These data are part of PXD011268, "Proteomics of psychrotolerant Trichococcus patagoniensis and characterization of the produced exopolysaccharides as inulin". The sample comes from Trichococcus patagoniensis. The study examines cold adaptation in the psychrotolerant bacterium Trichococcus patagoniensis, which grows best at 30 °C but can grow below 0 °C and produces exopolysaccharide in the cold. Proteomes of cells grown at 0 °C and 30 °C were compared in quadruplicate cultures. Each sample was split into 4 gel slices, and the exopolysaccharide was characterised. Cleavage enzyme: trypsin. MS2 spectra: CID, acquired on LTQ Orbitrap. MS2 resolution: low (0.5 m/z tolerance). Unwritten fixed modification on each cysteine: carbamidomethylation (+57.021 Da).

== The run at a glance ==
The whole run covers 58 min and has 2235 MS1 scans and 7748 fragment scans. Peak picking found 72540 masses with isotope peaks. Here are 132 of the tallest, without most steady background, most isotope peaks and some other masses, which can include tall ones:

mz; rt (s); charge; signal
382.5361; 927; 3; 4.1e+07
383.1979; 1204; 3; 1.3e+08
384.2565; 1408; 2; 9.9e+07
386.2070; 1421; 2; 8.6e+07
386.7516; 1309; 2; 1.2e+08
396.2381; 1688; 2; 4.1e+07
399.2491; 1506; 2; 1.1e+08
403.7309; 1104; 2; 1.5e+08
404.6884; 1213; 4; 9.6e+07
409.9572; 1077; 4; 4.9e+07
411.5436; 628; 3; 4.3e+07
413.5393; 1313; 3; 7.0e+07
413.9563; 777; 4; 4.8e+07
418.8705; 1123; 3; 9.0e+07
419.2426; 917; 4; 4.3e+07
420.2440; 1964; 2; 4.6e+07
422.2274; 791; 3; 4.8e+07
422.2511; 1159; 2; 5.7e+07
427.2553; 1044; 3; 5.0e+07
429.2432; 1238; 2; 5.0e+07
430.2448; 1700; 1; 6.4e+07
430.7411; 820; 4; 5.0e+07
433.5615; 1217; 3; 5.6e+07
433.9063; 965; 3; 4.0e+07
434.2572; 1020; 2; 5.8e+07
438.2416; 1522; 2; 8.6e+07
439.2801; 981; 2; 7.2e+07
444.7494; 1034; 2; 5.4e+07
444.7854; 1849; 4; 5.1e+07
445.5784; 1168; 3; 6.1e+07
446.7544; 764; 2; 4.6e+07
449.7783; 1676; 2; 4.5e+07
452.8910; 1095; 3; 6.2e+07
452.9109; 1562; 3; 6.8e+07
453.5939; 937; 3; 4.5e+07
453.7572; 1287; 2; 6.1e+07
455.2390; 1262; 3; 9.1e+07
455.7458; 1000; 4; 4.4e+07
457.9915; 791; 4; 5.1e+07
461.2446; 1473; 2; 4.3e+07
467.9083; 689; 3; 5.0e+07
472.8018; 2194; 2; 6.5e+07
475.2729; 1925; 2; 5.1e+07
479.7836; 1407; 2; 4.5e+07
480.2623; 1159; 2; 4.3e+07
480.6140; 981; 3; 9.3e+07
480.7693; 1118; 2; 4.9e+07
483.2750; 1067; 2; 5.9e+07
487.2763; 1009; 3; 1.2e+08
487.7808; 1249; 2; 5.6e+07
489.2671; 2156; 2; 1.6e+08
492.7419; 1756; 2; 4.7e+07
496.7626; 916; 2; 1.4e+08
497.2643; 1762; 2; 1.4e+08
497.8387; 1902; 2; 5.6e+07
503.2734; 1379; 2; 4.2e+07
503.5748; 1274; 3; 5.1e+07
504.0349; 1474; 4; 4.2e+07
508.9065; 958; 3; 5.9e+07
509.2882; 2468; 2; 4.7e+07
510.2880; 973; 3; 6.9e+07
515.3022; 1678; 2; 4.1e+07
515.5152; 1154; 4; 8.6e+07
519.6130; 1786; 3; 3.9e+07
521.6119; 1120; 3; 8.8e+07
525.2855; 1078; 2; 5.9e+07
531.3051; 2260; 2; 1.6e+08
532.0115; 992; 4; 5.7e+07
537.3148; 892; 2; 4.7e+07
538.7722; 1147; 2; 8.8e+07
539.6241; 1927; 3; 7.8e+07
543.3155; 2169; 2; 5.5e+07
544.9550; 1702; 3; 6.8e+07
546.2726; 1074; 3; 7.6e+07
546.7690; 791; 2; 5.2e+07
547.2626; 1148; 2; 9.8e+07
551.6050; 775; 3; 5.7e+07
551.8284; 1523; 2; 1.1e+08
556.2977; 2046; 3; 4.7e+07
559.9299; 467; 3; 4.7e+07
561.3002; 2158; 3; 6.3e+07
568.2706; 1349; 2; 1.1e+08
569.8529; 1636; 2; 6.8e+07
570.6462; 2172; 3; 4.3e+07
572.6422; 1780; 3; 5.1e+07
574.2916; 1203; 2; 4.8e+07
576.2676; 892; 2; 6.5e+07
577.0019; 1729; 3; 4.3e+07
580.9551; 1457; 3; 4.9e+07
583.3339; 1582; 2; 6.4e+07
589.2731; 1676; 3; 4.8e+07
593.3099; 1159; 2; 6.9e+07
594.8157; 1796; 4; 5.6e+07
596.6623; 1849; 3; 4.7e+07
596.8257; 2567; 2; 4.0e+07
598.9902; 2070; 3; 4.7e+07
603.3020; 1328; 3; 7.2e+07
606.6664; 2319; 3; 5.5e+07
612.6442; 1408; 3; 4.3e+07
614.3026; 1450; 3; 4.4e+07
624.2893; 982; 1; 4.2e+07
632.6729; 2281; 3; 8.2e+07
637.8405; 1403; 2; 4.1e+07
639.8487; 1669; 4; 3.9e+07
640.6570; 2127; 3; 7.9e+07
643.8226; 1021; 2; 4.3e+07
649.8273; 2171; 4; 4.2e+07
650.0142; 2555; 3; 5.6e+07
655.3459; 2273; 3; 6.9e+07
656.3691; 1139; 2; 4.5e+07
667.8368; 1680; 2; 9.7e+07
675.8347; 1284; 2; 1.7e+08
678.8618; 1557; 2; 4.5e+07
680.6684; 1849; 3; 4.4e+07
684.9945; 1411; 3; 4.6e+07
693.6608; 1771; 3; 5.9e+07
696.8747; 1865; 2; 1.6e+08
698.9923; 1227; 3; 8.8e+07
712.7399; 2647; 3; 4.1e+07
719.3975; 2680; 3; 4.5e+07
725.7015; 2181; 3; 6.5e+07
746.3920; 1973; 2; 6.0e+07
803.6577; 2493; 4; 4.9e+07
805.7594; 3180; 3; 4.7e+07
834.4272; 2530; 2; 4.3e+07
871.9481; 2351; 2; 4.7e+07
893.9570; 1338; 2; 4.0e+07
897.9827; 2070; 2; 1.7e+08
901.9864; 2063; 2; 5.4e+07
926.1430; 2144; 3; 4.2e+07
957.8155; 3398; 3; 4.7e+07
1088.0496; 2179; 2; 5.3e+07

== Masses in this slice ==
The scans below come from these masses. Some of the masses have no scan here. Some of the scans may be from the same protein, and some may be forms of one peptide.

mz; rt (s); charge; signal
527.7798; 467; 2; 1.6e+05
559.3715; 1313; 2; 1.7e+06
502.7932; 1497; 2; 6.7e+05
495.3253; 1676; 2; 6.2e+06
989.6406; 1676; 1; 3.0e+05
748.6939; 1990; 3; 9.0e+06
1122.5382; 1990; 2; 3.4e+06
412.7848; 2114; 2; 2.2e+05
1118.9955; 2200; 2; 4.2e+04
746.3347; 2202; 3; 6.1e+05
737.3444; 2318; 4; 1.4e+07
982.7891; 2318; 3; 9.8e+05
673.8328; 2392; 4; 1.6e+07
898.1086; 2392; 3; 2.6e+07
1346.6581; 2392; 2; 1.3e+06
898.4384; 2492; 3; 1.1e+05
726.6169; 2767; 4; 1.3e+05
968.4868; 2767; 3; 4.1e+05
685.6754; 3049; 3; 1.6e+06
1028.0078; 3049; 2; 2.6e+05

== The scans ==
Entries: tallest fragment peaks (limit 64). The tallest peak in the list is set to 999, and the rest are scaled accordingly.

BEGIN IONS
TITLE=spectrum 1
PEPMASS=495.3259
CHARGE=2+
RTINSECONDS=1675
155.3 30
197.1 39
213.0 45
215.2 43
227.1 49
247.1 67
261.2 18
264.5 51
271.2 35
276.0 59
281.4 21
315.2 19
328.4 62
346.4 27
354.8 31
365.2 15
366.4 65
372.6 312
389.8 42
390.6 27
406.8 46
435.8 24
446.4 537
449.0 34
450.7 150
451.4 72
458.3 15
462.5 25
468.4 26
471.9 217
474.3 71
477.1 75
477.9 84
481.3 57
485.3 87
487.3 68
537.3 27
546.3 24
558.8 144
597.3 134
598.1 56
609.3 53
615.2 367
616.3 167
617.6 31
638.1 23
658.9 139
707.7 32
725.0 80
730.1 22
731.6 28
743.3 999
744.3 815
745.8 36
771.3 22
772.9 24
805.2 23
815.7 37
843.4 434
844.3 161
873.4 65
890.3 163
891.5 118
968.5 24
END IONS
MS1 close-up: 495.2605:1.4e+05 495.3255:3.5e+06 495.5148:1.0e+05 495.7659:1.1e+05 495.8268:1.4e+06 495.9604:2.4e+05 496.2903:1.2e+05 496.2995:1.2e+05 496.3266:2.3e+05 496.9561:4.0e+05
Sequence: VFKELLIK
Estimated probability: 95%
Other candidates: -
Labelled peaks:
y5: 615.2
y6: 743.3
y6^2+: 372.6
y7: 890.3
b2: 247.1
b7: 843.4
y5-H2O: 597.3
y7-NH3: 873.4
y5 13C: 616.3
b7 13C: 844.3

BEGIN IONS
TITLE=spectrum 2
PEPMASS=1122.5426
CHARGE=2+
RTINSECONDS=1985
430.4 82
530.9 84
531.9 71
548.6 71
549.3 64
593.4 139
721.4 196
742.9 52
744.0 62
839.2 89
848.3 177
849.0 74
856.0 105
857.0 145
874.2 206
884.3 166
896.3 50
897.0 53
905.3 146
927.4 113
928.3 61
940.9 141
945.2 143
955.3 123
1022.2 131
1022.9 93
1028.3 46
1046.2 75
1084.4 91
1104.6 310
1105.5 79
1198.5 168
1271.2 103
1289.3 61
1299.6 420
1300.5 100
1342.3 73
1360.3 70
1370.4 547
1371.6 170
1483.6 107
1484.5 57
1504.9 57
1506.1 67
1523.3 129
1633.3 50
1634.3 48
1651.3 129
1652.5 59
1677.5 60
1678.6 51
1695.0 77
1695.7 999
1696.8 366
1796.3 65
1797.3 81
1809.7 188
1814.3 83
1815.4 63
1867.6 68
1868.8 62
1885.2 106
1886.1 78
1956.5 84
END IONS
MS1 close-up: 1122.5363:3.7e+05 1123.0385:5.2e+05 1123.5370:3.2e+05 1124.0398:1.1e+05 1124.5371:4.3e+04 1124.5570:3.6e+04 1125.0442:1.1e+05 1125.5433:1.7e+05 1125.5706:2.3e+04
Sequence: EAYANPDLATNEAYQYAAIR
Estimated probability: 99%
Other candidates: -
Labelled peaks:
y4: 430.4
y5: 593.4
y6: 721.4
y7: 884.3
y8: 955.3
y9: 1084.4
y10: 1198.5
y11: 1299.6
y12: 1370.4
y13: 1483.6
y15: 1695.7
y15^2+: 848.3
y16: 1809.7
y16^2+: 905.3
y17^2+: 940.9
y18^2+: 1022.2
b5: 549.3
b8: 874.2
b9: 945.2
b10: 1046.2
b12: 1289.3
b13: 1360.3
b14: 1523.3
b18: 1956.5
y15-H2O: 1677.5
y16-H2O^2+: 896.3
b5-H2O: 530.9
b7-NH3: 744.0
b9-H2O: 927.4
b10-H2O: 1028.3
b13-H2O: 1342.3
b17-H2O: 1867.6
y11 13C: 1300.5
y12 13C: 1371.6
y13 13C: 1484.5
y15 13C: 1696.8

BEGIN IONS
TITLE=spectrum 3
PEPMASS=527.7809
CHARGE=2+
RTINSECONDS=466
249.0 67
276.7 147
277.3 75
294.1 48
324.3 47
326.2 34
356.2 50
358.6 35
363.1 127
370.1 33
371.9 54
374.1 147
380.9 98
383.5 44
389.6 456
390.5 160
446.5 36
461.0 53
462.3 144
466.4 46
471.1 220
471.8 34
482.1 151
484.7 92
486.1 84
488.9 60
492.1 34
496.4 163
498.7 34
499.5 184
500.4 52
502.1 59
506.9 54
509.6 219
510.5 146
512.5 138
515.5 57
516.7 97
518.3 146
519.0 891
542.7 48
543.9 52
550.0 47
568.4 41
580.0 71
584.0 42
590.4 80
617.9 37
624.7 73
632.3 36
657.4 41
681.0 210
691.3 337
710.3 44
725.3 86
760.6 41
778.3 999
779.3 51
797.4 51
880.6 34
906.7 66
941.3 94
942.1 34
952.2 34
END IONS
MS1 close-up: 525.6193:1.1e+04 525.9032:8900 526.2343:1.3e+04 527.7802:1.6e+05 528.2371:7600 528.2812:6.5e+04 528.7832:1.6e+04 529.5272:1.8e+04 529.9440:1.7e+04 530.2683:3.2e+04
Sequence: IYSTTDKAR
Estimated probability: 99%
Other candidates: -
Labelled peaks:
y3: 374.1
y6: 691.3
y7: 778.3
y7^2+: 389.6
y8: 941.3
b6: 681.0
y3-H2O: 356.2
y8-H2O^2+: 462.3
a2: 249.0
y8^2+ or y4-H2O: 471.1
prec-H2O^2+: 519.0
y7 13C: 779.3

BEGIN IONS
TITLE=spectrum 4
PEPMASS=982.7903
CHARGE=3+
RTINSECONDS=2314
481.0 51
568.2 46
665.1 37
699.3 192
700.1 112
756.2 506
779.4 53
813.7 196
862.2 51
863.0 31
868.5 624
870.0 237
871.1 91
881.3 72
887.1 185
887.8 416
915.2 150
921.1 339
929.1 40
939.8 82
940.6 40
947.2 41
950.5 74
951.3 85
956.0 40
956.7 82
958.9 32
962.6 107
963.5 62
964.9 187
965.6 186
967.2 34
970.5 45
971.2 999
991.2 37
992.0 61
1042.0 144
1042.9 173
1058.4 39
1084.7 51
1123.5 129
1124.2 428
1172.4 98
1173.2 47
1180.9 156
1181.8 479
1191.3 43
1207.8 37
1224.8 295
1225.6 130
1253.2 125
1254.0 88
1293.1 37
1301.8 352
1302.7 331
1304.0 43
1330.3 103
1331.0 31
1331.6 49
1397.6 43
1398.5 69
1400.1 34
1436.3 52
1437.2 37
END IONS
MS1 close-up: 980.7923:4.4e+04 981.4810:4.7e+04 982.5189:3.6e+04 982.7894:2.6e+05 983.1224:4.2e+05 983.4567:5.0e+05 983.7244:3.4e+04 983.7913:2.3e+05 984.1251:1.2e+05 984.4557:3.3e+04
Sequence: EGTGPGSDYTGWIDLPKDYDKEEFAR
Estimated probability: 99%
Other candidates: -
Labelled peaks:
y6: 779.4
y9: 1172.4
y11: 1397.6
y11^2+: 699.3
y12^2+: 756.2
y13^2+: 813.7
y14^2+: 870.0
y17^2+: 1042.0
y18^2+: 1123.5
y19^2+: 1180.9
y20^2+: 1224.8
y21^2+: 1253.2
y22^2+: 1301.8
y22^3+: 868.5
y23^2+: 1330.3
y23^3+: 887.1
y24^3+: 921.1
y25^3+: 939.8
b10: 965.6
b17^2+: 887.8
b20^2+: 1084.7
b7-H2O: 568.2

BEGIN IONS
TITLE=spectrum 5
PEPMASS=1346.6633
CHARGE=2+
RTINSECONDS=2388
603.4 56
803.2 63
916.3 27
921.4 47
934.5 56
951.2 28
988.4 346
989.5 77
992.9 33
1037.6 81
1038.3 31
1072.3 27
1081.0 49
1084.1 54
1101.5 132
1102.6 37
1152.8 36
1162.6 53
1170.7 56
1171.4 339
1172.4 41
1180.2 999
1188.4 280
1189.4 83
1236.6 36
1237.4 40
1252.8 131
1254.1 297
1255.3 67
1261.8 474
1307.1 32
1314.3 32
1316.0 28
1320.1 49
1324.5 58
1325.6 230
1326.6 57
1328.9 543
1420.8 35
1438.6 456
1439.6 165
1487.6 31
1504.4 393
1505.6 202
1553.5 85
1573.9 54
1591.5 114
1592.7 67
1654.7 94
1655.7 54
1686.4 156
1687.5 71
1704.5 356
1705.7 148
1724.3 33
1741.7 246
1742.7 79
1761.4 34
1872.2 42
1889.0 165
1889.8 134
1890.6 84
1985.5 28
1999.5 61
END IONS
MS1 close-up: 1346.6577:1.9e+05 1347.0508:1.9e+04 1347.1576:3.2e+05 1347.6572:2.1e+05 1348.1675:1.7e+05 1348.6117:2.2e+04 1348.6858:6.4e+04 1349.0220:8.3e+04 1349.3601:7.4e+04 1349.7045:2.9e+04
Sequence: GIYPTSANFSTDLHSIGQSIQDGQR
Estimated probability: 99%
Other candidates: -
Labelled peaks:
y5: 603.4
y7: 803.2
y9: 988.4
y10: 1101.5
y11: 1188.4
y12: 1325.6
y13: 1438.6
y14: 1553.5
y15: 1654.7
y16: 1741.7
y17: 1889.0
y19^2+: 1037.6
y20^2+: 1081.0
y22^2+: 1180.2
y23^2+: 1261.8
b9: 951.2
b10: 1038.3
b12: 1254.1
b14: 1504.4
b15: 1591.5
b16: 1704.5
b12-H2O: 1236.6
b12-NH3: 1237.4
b14-NH3: 1487.6
y11-NH3 or y22-H2O^2+: 1171.4
y9 13C: 989.5
y10 13C: 1102.6
y11 13C: 1189.4
b12 13C: 1255.3
y12 13C: 1326.6
y13 13C: 1439.6
b14 13C: 1505.6
b15 13C: 1592.7
y15 13C: 1655.7
y16 13C: 1742.7

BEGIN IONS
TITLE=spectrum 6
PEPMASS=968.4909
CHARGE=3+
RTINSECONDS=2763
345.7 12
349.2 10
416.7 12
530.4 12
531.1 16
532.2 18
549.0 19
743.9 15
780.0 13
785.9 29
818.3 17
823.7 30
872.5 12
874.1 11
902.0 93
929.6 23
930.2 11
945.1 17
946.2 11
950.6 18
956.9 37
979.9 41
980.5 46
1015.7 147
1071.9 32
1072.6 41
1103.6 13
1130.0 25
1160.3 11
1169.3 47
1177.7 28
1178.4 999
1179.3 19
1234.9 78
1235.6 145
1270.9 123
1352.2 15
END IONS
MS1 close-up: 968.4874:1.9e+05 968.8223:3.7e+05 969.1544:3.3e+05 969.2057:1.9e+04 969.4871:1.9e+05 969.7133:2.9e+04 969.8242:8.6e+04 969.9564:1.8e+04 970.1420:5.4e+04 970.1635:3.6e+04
Sequence: EAYANPDLATNEAYQYAAIRNILYR
Estimated probability: 90%
Other candidates: -
Labelled peaks:
y16^2+: 979.9
y17^2+: 1015.7
y18^2+: 1071.9
y19^2+: 1130.0
y20^2+: 1178.4
y20^3+: 785.9
y21^3+: 823.7
y22^2+: 1270.9
y23^3+: 902.0
y20-H2O^2+: 1169.3
y21^2+ or y10-NH3: 1235.6

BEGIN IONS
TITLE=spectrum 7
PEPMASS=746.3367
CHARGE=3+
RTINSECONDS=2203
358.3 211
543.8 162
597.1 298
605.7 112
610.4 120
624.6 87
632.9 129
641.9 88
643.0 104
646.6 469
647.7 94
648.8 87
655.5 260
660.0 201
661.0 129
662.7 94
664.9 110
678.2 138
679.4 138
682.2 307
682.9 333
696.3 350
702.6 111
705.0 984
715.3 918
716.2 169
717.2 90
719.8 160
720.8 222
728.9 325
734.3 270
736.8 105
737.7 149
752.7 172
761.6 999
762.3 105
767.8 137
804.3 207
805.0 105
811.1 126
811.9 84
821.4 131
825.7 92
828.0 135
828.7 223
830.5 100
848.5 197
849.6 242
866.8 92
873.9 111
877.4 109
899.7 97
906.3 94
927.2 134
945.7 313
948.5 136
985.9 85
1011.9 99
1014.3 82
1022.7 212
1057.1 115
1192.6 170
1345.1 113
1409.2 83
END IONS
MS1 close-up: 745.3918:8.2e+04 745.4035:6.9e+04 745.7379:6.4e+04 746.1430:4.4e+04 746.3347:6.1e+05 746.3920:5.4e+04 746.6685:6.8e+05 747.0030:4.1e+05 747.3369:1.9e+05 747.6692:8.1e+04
Sequence: HEADMEGYETFVIPDDVGGR
Estimated probability: 90%
Other candidates: -
Labelled peaks:
y7: 715.3
y7^2+: 358.3
y13^2+: 734.3
y18^2+: 985.9
b12^2+: 705.0
b13^2+: 761.6
b11-H2O^2+: 646.6
b12-H2O^2+: 696.3
y7 13C: 716.2

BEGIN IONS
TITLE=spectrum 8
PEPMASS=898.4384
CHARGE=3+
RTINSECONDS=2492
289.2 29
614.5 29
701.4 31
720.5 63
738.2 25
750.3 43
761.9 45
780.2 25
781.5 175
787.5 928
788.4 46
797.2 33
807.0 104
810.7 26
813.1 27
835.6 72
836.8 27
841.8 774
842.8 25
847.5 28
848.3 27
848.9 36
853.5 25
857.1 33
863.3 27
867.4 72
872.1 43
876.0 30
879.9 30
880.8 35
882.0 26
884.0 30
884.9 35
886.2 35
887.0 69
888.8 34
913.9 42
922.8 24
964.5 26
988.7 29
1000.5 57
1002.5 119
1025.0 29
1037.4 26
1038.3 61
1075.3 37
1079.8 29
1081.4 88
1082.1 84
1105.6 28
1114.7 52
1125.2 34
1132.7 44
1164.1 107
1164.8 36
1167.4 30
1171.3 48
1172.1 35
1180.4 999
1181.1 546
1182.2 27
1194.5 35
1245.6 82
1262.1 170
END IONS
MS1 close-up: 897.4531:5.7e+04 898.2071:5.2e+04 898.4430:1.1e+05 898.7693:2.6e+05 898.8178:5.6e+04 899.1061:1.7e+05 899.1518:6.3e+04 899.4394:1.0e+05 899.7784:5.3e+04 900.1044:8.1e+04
Sequence: GIYPTSAN[Deamidated]FSTDLHSIGQSIQDGQR
Estimated probability: 30%
Other candidates: GIYPTSANFSTDLHSIGQSIQ[Deamidated]DGQR [5%]
Labelled peaks for the leading candidate:
y18^2+: 1002.5
y20^2+: 1081.4
y22^2+: 1180.4
y23^2+: 1262.1
y23^3+: 841.8
b16^2+: 853.5
y22-H2O^3+: 781.5
y22^3+ or b8-H2O: 787.5

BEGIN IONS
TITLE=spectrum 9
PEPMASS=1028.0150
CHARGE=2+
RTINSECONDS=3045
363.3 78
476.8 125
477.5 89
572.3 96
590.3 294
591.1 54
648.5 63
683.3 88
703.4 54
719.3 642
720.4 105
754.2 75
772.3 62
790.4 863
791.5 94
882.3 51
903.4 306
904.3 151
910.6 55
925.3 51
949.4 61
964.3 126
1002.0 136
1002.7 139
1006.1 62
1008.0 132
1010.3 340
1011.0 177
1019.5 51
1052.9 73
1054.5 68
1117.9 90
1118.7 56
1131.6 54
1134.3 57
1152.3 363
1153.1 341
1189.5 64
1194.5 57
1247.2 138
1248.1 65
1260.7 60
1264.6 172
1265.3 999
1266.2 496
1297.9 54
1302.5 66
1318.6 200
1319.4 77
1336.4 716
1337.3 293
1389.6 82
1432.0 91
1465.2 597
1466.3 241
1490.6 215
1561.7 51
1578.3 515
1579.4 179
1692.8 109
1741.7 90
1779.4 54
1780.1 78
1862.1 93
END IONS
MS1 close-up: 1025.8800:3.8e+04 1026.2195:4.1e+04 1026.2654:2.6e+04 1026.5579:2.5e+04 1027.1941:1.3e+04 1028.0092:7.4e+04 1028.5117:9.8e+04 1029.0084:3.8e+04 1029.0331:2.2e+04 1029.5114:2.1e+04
Sequence: AFFAQTEEEVLAELNSTR
Estimated probability: 99%
Other candidates: -
Labelled peaks:
y3: 363.3
y5: 590.3
y6: 719.3
y7: 790.4
y8: 903.4
y9: 1002.7
y10: 1131.6
y11: 1260.7
y12: 1389.6
y13: 1490.6
b10: 1152.3
b11: 1265.3
b12: 1336.4
b15: 1692.8
y5-H2O: 572.3
y7-H2O: 772.3
b10-H2O: 1134.3
b12-H2O: 1318.6
b14-NH3: 1561.7
y5 13C: 591.1
y6 13C: 720.4
y7 13C: 791.5
y8 13C: 904.3
b11 13C: 1266.2
b12 13C: 1337.3

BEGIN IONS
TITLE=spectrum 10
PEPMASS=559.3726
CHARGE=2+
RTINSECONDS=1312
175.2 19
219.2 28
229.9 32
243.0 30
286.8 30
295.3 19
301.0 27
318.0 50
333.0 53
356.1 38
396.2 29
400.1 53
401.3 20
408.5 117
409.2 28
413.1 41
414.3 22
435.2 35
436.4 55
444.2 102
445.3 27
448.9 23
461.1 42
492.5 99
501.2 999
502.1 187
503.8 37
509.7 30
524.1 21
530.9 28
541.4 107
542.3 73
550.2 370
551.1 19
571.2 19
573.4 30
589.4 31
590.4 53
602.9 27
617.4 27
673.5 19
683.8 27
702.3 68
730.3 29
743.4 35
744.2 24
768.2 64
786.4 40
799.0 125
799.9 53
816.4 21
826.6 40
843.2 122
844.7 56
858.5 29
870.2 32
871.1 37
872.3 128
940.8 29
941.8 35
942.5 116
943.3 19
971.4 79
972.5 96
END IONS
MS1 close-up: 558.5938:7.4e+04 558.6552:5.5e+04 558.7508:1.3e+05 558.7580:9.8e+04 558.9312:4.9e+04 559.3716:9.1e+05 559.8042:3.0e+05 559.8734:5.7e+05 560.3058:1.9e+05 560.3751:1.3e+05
Sequence: VFKELLIKK
Estimated probability: 98%
Other candidates: -
Labelled peaks:
y4: 501.2
y6: 743.4
b6: 730.3
b7: 843.2
b8: 971.4
prec-H2O^2+: 550.2
y4 13C: 502.1

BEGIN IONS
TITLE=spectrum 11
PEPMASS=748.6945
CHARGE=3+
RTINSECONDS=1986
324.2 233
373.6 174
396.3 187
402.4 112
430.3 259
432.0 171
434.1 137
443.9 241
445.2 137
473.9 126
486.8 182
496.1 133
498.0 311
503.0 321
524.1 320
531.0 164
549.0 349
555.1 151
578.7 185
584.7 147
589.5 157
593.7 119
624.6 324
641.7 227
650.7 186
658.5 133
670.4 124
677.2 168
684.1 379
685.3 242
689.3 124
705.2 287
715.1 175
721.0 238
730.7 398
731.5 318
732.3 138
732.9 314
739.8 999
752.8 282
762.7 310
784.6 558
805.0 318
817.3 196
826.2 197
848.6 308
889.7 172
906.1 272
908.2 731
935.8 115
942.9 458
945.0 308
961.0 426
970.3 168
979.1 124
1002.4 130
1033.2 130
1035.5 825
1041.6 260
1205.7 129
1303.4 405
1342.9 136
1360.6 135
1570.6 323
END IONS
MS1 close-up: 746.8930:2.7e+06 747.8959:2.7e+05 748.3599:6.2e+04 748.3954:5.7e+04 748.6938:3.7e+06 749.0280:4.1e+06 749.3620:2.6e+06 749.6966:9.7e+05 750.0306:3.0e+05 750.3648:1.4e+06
Same neutral mass as scan 2, at another charge and at about the same time. Recurring here: scan 2's b5, b13, y4 and y15^2+.
Sequence: EAYANPDLATNEAYQYAAIR
Estimated probability: 90%
Other candidates: -
Labelled peaks:
y4: 430.3
y11^2+: 650.7
y15^2+: 848.6
b5: 549.0
b10^2+: 524.1
b13: 1360.6
b14^2+: 762.7
b15^2+: 826.2
b16^2+: 908.2
b18^2+: 979.1
b19^2+: 1035.5
b15-H2O^2+: 817.3

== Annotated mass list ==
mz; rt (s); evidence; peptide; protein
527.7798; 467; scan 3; IYSTTDKAR; pgi
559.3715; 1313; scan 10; VFKELLIKK; pgi
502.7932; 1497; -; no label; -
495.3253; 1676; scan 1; VFKELLIK; pgi
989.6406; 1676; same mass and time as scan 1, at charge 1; VFKELLIK; pgi
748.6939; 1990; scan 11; EAYANPDLATNEAYQYAAIR; pgi
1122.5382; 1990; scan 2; EAYANPDLATNEAYQYAAIR; pgi
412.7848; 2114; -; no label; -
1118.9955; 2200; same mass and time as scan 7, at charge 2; HEADMEGYETFVIPDDVGGR; pgi
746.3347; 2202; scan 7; HEADMEGYETFVIPDDVGGR; pgi
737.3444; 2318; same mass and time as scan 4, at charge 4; EGTGPGSDYTGWIDLPKDYDKEEFAR; pgi
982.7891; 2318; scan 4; EGTGPGSDYTGWIDLPKDYDKEEFAR; pgi
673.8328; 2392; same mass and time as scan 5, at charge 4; GIYPTSANFSTDLHSIGQSIQDGQR; pgi
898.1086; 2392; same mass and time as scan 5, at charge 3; GIYPTSANFSTDLHSIGQSIQDGQR; pgi
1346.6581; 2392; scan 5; GIYPTSANFSTDLHSIGQSIQDGQR; pgi
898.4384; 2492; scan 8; GIYPTSAN[Deamidated]FSTDLHSIGQSIQDGQR (only a guess); pgi, if the peptide is right
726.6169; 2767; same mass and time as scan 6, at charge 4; EAYANPDLATNEAYQYAAIRNILYR; pgi
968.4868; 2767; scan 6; EAYANPDLATNEAYQYAAIRNILYR; pgi
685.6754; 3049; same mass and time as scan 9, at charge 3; AFFAQTEEEVLAELNSTR; P-type Ca(2+) transporter (A0A2T5IMW7)
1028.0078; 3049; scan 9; AFFAQTEEEVLAELNSTR; P-type Ca(2+) transporter (A0A2T5IMW7)

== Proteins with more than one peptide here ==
- Scans 1, 2, 3, 4, 5, 6, 7, 10 and 11: 8 peptides of Glucose-6-phosphate isomerase (pgi, A0A2T5IJ61). These scans cover residues 36-61, 157-165, 175-183, 188-207, 238-262 and 298-322 of its 448 residues. Scan 8 may belong here too.